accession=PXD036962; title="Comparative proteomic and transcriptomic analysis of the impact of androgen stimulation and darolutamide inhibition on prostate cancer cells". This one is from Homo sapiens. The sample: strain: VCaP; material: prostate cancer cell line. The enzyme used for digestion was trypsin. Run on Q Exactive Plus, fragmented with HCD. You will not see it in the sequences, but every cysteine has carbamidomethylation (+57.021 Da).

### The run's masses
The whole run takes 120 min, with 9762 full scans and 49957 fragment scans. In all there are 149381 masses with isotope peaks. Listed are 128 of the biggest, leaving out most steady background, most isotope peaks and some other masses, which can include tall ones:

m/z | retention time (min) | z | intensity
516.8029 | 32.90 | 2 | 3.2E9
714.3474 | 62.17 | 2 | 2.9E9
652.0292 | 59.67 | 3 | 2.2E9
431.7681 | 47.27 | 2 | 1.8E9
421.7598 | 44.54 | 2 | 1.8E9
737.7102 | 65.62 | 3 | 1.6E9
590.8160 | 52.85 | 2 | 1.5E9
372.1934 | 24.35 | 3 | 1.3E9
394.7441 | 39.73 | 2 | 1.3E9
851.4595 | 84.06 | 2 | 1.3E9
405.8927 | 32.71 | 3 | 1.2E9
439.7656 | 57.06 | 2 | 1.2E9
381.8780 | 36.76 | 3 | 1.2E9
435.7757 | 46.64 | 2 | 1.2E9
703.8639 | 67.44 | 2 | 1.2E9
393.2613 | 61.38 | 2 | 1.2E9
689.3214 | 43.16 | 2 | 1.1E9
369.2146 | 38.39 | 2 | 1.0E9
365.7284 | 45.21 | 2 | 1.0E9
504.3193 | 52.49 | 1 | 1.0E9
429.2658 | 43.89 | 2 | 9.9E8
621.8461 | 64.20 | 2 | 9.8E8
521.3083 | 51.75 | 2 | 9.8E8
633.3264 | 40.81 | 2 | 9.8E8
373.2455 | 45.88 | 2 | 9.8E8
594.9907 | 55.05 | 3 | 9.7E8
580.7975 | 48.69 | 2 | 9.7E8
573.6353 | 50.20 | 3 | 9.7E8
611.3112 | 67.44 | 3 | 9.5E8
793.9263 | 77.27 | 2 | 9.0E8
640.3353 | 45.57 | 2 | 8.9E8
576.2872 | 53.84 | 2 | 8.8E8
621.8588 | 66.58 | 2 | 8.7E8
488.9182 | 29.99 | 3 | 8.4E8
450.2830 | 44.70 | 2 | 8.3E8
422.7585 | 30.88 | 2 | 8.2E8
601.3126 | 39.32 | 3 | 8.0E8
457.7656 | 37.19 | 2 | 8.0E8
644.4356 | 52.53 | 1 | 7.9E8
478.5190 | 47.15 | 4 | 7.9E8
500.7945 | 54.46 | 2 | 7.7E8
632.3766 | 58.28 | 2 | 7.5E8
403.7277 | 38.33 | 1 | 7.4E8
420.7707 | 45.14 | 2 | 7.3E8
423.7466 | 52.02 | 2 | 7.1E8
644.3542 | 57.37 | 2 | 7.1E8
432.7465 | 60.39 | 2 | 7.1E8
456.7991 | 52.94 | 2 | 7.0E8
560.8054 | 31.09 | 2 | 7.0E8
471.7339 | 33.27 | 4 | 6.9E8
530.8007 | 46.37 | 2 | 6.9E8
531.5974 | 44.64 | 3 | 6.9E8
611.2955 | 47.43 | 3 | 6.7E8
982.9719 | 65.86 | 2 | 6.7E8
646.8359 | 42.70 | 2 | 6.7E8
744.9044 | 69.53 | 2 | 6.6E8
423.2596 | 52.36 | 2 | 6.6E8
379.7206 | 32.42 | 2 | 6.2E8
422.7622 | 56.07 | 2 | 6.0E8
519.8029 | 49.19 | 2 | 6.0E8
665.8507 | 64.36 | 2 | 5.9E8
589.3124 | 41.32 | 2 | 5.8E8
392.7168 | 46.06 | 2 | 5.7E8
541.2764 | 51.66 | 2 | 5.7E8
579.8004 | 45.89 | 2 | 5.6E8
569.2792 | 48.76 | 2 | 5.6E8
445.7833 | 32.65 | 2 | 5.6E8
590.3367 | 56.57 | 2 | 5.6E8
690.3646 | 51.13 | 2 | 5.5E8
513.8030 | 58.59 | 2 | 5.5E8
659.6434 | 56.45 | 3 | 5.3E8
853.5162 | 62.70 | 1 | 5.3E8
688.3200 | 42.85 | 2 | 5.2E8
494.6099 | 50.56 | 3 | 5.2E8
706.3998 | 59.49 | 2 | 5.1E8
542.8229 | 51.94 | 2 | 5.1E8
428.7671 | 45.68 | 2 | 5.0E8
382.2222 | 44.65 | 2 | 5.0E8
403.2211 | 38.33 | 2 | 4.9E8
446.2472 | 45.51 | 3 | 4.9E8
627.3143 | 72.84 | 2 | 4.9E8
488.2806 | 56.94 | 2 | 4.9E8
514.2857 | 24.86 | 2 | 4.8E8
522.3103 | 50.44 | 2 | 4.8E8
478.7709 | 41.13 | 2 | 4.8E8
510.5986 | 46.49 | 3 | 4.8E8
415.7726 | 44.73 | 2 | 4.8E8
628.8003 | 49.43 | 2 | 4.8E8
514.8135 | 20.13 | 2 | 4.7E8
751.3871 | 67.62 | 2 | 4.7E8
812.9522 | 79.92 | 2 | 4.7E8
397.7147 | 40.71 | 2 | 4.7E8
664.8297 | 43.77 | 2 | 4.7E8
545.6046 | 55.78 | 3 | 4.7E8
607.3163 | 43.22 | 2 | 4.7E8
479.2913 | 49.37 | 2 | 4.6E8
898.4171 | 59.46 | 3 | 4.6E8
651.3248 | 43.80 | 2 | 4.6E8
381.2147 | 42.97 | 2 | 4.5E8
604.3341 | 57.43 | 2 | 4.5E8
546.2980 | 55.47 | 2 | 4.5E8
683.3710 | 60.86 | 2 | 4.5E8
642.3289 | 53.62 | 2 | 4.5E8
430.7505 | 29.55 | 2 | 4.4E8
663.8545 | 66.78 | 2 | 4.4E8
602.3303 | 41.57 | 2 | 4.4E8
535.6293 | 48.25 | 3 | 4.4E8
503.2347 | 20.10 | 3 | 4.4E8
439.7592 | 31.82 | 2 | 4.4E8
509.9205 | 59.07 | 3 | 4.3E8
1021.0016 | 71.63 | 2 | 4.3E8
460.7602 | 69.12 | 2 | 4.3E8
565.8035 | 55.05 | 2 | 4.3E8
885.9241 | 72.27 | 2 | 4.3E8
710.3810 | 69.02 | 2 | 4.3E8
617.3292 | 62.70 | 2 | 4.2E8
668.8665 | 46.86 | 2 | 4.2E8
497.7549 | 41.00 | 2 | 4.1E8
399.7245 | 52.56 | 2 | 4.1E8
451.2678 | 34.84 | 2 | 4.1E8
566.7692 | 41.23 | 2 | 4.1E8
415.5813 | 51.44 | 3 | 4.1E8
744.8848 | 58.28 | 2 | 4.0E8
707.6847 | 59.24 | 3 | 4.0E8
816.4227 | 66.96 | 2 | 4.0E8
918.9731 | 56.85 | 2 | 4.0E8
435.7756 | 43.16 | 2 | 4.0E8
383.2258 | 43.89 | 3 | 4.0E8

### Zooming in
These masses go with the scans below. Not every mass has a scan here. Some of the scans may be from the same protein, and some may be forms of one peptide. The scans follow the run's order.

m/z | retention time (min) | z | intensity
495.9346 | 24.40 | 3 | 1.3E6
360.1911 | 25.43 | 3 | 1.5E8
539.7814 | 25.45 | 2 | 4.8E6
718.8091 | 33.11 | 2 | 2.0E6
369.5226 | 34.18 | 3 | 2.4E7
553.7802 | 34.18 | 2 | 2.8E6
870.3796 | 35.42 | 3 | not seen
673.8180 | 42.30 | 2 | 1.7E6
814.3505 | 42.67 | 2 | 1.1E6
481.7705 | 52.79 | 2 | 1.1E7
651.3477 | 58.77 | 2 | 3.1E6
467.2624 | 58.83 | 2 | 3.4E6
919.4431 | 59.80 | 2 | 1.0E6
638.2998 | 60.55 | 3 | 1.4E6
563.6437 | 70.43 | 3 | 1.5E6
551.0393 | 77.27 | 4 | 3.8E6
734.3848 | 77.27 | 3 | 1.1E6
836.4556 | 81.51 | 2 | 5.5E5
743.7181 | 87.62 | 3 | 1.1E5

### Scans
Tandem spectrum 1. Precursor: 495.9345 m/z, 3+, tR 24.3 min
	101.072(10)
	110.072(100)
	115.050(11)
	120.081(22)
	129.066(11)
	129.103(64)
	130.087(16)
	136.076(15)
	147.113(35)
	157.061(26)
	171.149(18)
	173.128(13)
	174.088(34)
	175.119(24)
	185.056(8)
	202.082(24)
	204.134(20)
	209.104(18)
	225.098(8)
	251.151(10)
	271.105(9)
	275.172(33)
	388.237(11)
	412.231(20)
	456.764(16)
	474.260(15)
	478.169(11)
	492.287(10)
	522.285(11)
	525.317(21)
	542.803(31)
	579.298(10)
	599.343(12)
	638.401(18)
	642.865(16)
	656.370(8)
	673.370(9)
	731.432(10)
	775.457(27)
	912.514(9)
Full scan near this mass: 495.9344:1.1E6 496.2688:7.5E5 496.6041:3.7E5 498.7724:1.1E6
Potential peptides:
1) NSSLTAHHIIHAGK (high)
Fragment matches:
147.113 → y1
204.134 → y2
275.172 → y3
412.231 → y4
525.317 → y5
638.401 → y6
775.457 → y7
388.237 → y7^2
912.514 → y8
456.764 → y8^2
492.287 → y9^2
542.803 → y10^2
599.343 → y11^2
642.865 → y12^2
202.082 → b2
129.103 → y1-H2O
130.087 → y1-NH3
185.056 → b2-NH3
271.105 → b3-H2O
174.088 → a2
101.072 → int AG-CO
129.066 → int AG
209.104 → int AH
251.151 → int HI
110.072 → immonium H

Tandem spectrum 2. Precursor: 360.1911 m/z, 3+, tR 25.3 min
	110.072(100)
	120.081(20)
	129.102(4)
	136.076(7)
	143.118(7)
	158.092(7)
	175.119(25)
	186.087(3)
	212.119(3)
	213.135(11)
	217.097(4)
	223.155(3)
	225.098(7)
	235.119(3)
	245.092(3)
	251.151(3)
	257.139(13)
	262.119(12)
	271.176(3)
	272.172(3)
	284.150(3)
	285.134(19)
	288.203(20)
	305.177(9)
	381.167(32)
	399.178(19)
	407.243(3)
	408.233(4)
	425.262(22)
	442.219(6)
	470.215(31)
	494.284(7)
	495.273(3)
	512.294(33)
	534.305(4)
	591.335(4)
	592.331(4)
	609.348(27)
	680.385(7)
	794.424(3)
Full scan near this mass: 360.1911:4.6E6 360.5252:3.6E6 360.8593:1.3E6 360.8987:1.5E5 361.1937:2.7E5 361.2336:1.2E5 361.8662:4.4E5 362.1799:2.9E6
Potential peptides:
1) HFNAPSHIR (very high)
Fragment matches:
175.119 → y1
288.203 → y2
425.262 → y3
213.135 → y3^2
512.294 → y4
609.348 → y5
305.177 → y5^2
680.385 → y6
794.424 → y7
285.134 → b2
399.178 → b3
470.215 → b4
158.092 → y1-NH3
271.176 → y2-NH3
408.233 → y3-NH3
494.284 → y4-H2O
495.273 → y4-NH3
591.335 → y5-H2O
381.167 → b3-H2O
257.139 → a2
442.219 → a4
186.087 → int NA
223.155 → int HI-CO
225.098 → int SH
251.151 → int HI
262.119 → int FN
110.072 → immonium H
120.081 → immonium F

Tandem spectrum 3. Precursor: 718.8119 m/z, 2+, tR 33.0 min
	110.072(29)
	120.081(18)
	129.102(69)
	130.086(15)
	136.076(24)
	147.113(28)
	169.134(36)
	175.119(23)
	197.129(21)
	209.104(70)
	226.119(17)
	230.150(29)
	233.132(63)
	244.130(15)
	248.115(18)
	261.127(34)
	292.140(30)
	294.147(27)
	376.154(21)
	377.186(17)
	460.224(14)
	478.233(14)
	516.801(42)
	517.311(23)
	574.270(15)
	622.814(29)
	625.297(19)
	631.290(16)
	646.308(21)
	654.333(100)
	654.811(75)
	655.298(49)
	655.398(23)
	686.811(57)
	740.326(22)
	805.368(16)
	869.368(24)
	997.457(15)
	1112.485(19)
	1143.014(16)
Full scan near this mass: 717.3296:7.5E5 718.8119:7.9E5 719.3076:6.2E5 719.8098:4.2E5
Potential peptides:
1) M[Oxidation]LDKEDFTM[Dioxidation]MK (very low)
2) M[Oxidation]LDKEDFTMM[Dioxidation]K (very low)
Fragment matches (first sequence):
147.113 → y1
261.127 → b2
376.154 → b3
129.102 → y1-H2O
130.086 → y1-NH3
197.129 → b2-CH4SO
233.132 → a2
686.811 → prec-CH4SO^2
120.081 → immonium F

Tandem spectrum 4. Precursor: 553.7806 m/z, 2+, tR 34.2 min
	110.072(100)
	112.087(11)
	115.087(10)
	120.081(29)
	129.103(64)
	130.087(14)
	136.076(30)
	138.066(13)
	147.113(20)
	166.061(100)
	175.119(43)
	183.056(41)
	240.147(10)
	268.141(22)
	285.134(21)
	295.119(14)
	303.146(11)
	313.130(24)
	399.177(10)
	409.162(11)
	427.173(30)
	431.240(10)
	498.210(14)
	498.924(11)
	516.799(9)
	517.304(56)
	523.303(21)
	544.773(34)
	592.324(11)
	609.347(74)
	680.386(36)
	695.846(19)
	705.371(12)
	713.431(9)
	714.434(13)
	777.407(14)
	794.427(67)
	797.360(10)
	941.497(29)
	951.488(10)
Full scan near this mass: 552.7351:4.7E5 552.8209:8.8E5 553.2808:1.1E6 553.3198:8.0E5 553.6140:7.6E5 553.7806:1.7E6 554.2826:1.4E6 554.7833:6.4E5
Relative to scan 2, the neutral mass is about 28.00 Da heavier. The peaks in common include that scan's y1, y5, y6 and y7. Shifted by that mass: scan 2's b2 to 313.130, b3 to 427.173, b4 to 498.210.
Potential peptides:
1) [Formyl]-HFNAPSHIR (high)
Fragment matches:
175.119 → y1
609.347 → y5
680.386 → y6
794.427 → y7
941.497 → y8
166.061 → b1
313.130 → b2
427.173 → b3
498.210 → b4
592.324 → y5-NH3
777.407 → y7-NH3
295.119 → b2-H2O
409.162 → b3-H2O
138.066 → a1
285.134 → a2
399.177 → a3
544.773 → prec-H2O^2
110.072 → immonium H
112.087 → immonium R-NH3
120.081 → immonium F

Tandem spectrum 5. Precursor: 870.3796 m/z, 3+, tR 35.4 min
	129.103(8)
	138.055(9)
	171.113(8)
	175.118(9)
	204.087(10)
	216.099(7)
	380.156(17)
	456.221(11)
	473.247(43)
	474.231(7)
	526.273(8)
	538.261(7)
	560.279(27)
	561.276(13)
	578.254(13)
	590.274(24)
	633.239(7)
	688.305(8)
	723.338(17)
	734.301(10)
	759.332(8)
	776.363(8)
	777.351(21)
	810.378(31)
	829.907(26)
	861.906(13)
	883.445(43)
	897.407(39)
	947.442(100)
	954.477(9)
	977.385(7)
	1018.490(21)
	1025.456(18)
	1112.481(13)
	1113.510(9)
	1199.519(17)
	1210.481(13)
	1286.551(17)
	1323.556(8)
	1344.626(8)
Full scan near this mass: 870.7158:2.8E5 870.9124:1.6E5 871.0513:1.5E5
Potential peptides:
1) SNM[Oxidation]HFTSSSTGGLSSSQSSYSPSNR (very high)
Fragment matches:
175.118 → y1
473.247 → y4
560.279 → y5
723.338 → y6
810.378 → y7
897.407 → y8
1025.456 → y9
1112.481 → y10
1199.519 → y11
1286.551 → y12
633.239 → b5
734.301 → b6
1210.481 → b12
1323.556 → b13
456.221 → y4-NH3
977.385 → b9-H2O
171.113 → int GL
216.099 → int SQ

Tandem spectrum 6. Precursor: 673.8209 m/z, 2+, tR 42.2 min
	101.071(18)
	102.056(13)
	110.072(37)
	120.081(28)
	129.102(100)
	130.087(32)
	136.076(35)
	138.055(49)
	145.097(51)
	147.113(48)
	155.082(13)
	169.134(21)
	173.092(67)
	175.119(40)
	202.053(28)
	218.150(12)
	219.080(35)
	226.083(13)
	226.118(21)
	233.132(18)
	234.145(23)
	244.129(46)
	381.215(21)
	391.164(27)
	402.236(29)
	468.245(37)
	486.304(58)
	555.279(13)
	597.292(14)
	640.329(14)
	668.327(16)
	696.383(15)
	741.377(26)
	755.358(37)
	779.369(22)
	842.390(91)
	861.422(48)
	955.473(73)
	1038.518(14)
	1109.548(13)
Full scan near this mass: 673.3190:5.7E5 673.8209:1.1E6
Potential peptides:
1) TAAM[Oxidation]LSSAESFSK isolated at M+1 (very high)
Fragment matches:
147.113 → y1
234.145 → y2
381.215 → y3
468.245 → y4
597.292 → y5
668.327 → y6
755.358 → y7
842.390 → y8
955.473 → y9
173.092 → b2
244.129 → b3
391.164 → b4
129.102 → y1-H2O
130.087 → y1-NH3
1038.518 → y10-CH4SO
1109.548 → y11-CH4SO
155.082 → b2-H2O
226.118 → b3-H2O
145.097 → a2
219.080 → int AM[Oxidation]
102.056 → immonium E
120.081 → immonium F

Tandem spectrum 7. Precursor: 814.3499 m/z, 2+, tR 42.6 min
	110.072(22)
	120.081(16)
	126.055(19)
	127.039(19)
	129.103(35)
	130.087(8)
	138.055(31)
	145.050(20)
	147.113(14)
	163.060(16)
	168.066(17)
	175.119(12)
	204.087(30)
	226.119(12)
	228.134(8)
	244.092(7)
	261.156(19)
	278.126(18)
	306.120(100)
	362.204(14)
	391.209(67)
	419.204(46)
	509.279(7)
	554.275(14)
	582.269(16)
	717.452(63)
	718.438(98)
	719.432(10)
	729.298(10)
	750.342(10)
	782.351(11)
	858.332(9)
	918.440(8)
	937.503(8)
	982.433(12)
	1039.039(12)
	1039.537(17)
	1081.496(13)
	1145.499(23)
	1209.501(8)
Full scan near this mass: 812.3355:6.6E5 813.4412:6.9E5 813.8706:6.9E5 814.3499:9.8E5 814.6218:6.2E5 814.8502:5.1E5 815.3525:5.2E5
Potential peptides:
1) [Gln->pyro-Glu]-QGHIYM[Oxidation]EM[Oxidation]NFTNK (very high)
Fragment matches:
147.113 → y1
261.156 → y2
362.204 → y3
1209.501 → y9
306.120 → b3
419.204 → b4
582.269 → b5
729.298 → b6
129.103 → y1-H2O
130.087 → y1-NH3
982.433 → y8-CH4SO
1145.499 → y9-CH4SO
278.126 → a3
391.209 → a4
554.275 → a5
782.351 → prec-CH4SO^2
110.072 → immonium H
120.081 → immonium F

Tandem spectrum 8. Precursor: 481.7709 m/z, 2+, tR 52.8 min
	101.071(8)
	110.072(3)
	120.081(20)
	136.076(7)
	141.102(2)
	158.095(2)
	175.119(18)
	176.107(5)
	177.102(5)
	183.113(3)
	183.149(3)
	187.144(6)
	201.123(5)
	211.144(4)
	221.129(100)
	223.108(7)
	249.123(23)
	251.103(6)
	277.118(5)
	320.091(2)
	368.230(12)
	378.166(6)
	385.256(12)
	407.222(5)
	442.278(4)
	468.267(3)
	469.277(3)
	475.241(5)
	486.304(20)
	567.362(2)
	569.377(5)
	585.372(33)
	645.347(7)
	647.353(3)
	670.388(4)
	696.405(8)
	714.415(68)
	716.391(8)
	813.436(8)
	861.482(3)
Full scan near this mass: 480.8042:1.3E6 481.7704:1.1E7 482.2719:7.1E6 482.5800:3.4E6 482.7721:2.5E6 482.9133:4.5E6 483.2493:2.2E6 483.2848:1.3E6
Potential peptides:
1) TFEVTPIR (very high)
Fragment matches:
175.119 → y1
385.256 → y3
486.304 → y4
585.372 → y5
714.415 → y6
861.482 → y7
249.123 → b2
378.166 → b3
158.095 → y1-NH3
368.230 → y3-NH3
469.277 → y4-NH3
567.362 → y5-H2O
696.405 → y6-H2O
221.129 → a2
183.113 → int VT-H2O
183.149 → int PI-CO
201.123 → int VT
211.144 → int PI
277.118 → int FE
120.081 → immonium F

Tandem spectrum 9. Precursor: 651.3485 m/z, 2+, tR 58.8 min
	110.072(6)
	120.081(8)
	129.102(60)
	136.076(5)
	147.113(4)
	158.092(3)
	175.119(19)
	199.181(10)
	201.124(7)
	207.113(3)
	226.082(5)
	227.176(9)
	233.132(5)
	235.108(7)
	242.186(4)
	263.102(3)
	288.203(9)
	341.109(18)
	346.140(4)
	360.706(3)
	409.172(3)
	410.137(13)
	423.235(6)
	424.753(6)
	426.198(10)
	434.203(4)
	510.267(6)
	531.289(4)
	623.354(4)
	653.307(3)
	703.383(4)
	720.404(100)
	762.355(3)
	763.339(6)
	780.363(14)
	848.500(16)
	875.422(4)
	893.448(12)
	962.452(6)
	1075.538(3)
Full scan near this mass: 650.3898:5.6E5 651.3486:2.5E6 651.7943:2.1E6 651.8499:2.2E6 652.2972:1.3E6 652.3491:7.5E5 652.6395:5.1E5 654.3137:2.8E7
Potential peptides:
1) END[Dehydrated]IKPLTSFR (moderate)
2) E[Dehydrated]NDIKPLTSFR (very low)
Fragment matches (first sequence):
175.119 → y1
510.267 → y4
623.354 → y5
720.404 → y6
360.706 → y6^2
848.500 → y7
424.753 → y7^2
341.109 → b3
158.092 → y1-NH3
703.383 → y6-NH3
226.082 → b2-H2O
207.113 → int SF-CO
235.108 → int SF
242.186 → int IK
120.081 → immonium F

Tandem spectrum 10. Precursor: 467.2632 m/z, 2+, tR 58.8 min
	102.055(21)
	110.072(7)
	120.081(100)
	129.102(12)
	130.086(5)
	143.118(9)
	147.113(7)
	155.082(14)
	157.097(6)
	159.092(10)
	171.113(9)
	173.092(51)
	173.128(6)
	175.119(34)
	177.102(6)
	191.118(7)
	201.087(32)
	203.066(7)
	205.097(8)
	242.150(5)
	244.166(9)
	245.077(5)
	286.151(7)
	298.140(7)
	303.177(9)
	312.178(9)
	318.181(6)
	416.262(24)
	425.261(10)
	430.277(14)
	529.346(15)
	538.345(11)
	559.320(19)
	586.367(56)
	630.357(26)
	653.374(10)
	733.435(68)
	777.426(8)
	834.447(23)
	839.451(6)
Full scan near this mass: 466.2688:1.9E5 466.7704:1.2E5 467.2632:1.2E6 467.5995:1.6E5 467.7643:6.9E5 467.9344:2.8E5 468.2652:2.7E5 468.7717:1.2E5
Potential peptides:
1) AEFGLLQR (very high)
Fragment matches:
175.119 → y1
303.177 → y2
416.262 → y3
529.346 → y4
586.367 → y5
733.435 → y6
201.087 → b2
286.151 → y2-NH3
173.092 → a2
143.118 → int GL-CO
171.113 → int GL
177.102 → int FG-CO
205.097 → int FG
242.150 → int LQ
318.181 → int FGL
102.055 → immonium E
120.081 → immonium F
Likely co-fragmented peptide: ISDEDWDIIHR/3 at m/z 466.89, with y2 312.178, y3 425.261, y4 538.345, y5 653.374, y6 839.451

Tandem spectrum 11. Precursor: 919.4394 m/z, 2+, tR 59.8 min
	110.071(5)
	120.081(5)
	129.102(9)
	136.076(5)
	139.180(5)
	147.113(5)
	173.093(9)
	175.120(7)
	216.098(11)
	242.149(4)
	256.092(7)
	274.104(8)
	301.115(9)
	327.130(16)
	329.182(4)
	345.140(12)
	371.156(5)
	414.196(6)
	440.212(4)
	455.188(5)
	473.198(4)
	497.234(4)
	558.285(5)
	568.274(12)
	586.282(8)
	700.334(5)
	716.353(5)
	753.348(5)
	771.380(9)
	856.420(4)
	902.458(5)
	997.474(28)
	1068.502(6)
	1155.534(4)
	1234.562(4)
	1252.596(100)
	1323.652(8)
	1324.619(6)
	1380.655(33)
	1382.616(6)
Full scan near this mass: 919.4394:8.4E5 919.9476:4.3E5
Potential peptides:
1) GDTALGAPSAPEAFYAGSR (very high)
Fragment matches:
175.120 → y1
700.334 → y6
771.380 → y7
997.474 → y9
1068.502 → y10
1155.534 → y11
1252.596 → y12
1323.652 → y13
1380.655 → y14
274.104 → b3
345.140 → b4
586.282 → b7
256.092 → b3-H2O
327.130 → b4-H2O
440.212 → b5-H2O
497.234 → b6-H2O
568.274 → b7-H2O
558.285 → a7
173.093 → int TA
216.098 → int AGS
242.149 → int ALG
120.081 → immonium F
136.076 → immonium Y

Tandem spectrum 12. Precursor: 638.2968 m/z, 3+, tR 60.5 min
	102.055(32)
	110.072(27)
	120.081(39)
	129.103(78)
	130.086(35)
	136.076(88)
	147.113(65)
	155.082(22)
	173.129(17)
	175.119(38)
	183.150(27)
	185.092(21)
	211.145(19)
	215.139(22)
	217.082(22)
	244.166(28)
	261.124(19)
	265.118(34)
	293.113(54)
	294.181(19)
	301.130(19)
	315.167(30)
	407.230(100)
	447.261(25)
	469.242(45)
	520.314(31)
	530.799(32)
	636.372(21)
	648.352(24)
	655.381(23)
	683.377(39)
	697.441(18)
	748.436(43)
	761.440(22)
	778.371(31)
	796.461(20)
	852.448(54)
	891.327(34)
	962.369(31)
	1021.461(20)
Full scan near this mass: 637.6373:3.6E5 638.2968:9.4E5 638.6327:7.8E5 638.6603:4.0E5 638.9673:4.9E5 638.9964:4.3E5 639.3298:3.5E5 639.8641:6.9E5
Potential peptides:
1) YHMDASGEAVSETLQFK (high)
Fragment matches:
147.113 → y1
294.181 → y2
636.372 → y5
852.448 → y7
301.130 → b2
891.327 → b8
962.369 → b9
129.103 → y1-H2O
130.086 → y1-NH3
102.055 → immonium E
110.072 → immonium H
120.081 → immonium F
136.076 → immonium Y
Likely co-fragmented peptide: KGEPGPPDADGPLYLPYK/3 at m/z 638.66, with b3 315.167, y3 407.230, b5 469.242, y4 520.314, y5 683.377, b8 778.371, y6 796.461, b11 1021.461

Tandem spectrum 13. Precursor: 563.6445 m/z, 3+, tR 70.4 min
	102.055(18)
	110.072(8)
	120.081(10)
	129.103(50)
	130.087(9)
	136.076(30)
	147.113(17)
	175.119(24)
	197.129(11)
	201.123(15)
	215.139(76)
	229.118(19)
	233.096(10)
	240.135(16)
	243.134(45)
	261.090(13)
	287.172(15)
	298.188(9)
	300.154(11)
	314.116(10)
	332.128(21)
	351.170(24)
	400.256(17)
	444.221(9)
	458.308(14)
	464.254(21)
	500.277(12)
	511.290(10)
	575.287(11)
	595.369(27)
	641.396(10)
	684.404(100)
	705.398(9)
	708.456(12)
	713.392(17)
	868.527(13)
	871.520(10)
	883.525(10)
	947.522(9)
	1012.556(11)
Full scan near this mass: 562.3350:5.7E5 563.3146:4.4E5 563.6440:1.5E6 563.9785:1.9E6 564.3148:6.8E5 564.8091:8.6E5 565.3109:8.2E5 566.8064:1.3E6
Potential peptides:
1) LELEKELELQIGM[Oxidation]K (high)
Fragment matches:
147.113 → y1
351.170 → y3
464.254 → y4
705.398 → y6
947.522 → y8
243.134 → b2
129.103 → y1-H2O
130.087 → y1-NH3
287.172 → y3-CH4SO
400.256 → y4-CH4SO
575.287 → y5-NH3
641.396 → y6-CH4SO
883.525 → y8-CH4SO
215.139 → a2
102.055 → immonium E

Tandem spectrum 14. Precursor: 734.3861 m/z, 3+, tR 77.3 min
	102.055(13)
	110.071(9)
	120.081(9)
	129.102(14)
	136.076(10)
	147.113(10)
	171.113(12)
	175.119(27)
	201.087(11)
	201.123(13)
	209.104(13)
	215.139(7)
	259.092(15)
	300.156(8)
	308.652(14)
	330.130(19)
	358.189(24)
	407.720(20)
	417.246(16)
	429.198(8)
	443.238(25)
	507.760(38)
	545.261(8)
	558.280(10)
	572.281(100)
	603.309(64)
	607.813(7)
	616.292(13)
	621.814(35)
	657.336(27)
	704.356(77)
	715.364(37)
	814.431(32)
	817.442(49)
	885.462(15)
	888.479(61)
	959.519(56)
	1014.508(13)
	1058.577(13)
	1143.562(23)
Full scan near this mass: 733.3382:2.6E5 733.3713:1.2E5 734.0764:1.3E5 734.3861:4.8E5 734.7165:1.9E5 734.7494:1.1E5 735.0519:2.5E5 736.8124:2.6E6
Potential peptides:
1) AHQAHAVVAEEVAALTGELER (very high)
Fragment matches:
175.119 → y1
417.246 → y3
603.309 → y5
704.356 → y6
817.442 → y7
888.479 → y8
959.519 → y9
1058.577 → y10
209.104 → b2
545.261 → b5
616.292 → b6
308.652 → b6^2
715.364 → b7
358.189 → b7^2
814.431 → b8
407.720 → b8^2
885.462 → b9
443.238 → b9^2
1014.508 → b10
507.760 → b10^2
1143.562 → b11
572.281 → b11^2
621.814 → b12^2
657.336 → b13^2
171.113 → int AV
201.087 → int AE
215.139 → int LT
259.092 → int EE
300.156 → int VAE
330.130 → int AEE
429.198 → int VAEE
102.055 → immonium E
110.071 → immonium H

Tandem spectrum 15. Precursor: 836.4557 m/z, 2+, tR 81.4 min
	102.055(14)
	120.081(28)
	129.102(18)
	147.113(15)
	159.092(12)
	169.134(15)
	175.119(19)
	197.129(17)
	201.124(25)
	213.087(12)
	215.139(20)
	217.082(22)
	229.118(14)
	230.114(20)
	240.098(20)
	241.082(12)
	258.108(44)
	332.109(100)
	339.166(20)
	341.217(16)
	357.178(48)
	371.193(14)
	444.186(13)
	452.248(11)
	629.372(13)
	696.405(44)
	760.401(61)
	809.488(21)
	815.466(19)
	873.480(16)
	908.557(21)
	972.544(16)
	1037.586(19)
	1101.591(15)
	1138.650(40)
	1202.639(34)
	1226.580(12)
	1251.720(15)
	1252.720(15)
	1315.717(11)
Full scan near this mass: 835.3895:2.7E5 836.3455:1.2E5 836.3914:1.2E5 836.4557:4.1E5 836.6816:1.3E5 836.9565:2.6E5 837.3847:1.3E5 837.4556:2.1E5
Potential peptides:
1) QEVITEVIPM[Oxidation]LEVR (very high)
Fragment matches:
175.119 → y1
760.401 → y6
873.480 → y7
972.544 → y8
1101.591 → y9
1202.639 → y10
1315.717 → y11
258.108 → b2
357.178 → b3
696.405 → y6-CH4SO
809.488 → y7-CH4SO
908.557 → y8-CH4SO
1251.720 → y11-CH4SO
240.098 → b2-H2O
241.082 → b2-NH3
339.166 → b3-H2O
452.248 → b4-H2O
230.114 → a2
102.055 → immonium E
1252.720 → y11-CH4SO M+1

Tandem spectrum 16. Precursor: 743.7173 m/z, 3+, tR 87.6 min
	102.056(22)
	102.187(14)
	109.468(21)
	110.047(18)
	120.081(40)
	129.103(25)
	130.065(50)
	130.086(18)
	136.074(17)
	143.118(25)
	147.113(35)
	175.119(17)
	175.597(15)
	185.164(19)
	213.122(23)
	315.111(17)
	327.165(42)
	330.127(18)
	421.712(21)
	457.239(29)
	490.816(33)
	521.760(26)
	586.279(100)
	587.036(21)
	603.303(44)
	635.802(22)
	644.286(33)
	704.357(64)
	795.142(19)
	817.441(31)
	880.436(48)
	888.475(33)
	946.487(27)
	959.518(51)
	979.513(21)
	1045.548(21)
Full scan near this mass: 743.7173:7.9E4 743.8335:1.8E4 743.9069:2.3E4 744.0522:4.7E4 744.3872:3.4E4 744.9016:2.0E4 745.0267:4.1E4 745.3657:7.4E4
Compared with scan 14, this peptide measures about 27.99 Da heavier. Shared peaks include that scan's y1, y5, y6, y7, y8 and y9. Shifted by that mass, divided by the ion's charge: scan 14's b6 to 644.286, b8^2 to 421.712, b9^2 to 457.239, b10^2 to 521.760, b11^2 to 586.279.
Potential peptides:
1) [Formyl]-AHQAHAVVAEEVAALTGELER (low)
Fragment matches:
175.119 → y1
603.303 → y5
704.357 → y6
817.441 → y7
888.475 → y8
959.518 → y9
644.286 → b6
421.712 → b8^2
457.239 → b9^2
521.760 → b10^2
586.279 → b11^2
635.802 → b12^2
110.047 → b2-H2O^2
330.127 → int AEE
102.056 → immonium E

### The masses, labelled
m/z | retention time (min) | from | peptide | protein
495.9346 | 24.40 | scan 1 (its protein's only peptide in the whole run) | NSSLTAHHIIHAGK | ZNF841 (rests on one peptide)
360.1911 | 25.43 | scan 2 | HFNAPSHIR | RPL26
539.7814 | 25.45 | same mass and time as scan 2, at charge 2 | HFNAPSHIR | RPL26
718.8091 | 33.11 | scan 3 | M[Oxidation]LDKEDFTM[Dioxidation]MK (only a guess) | GYS1, if the peptide is right
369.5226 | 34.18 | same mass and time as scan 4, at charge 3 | [Formyl]-HFNAPSHIR | RPL26
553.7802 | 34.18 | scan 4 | [Formyl]-HFNAPSHIR | RPL26
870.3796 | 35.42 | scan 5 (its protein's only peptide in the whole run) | SNM[Oxidation]HFTSSSTGGLSSSQSSYSPSNR | KCMF1 (rests on one peptide)
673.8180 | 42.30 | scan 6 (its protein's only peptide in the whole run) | TAAM[Oxidation]LSSAESFSK isolated at M+1 | STXBP5 (rests on one peptide)
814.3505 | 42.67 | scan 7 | [Gln->pyro-Glu]-QGHIYM[Oxidation]EM[Oxidation]NFTNK | AP2B1
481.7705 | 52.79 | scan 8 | TFEVTPIR | LBR
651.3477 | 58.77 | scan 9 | END[Dehydrated]IKPLTSFR (site uncertain) | LBR
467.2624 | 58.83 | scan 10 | AEFGLLQR | IFT81
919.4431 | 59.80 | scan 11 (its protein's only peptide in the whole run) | GDTALGAPSAPEAFYAGSR | MEX3D (rests on one peptide)
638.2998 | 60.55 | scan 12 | YHMDASGEAVSETLQFK | SUGP2
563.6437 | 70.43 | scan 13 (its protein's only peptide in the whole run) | LELEKELELQIGM[Oxidation]K | RUFY1 (rests on one peptide)
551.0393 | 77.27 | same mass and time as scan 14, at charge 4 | AHQAHAVVAEEVAALTGELER | ZNHIT2
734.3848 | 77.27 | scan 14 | AHQAHAVVAEEVAALTGELER | ZNHIT2
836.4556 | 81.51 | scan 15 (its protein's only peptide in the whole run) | QEVITEVIPM[Oxidation]LEVR | STXBP5 (rests on one peptide)
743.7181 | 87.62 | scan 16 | [Formyl]-AHQAHAVVAEEVAALTGELER (uncertain) | ZNHIT2, if the peptide is right

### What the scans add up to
- Scans 6 and 15: 2 peptides of Syntaxin-binding protein 5 (STXBP5, Q5T5C0). These scans cover residues 533-546 and 1122-1134 of its 1151 residues.
- Scans 8 and 9: 2 peptides of Delta(14)-sterol reductase LBR (LBR, Q14739). These scans cover residues 51-61 and 196-203 of its 615 residues.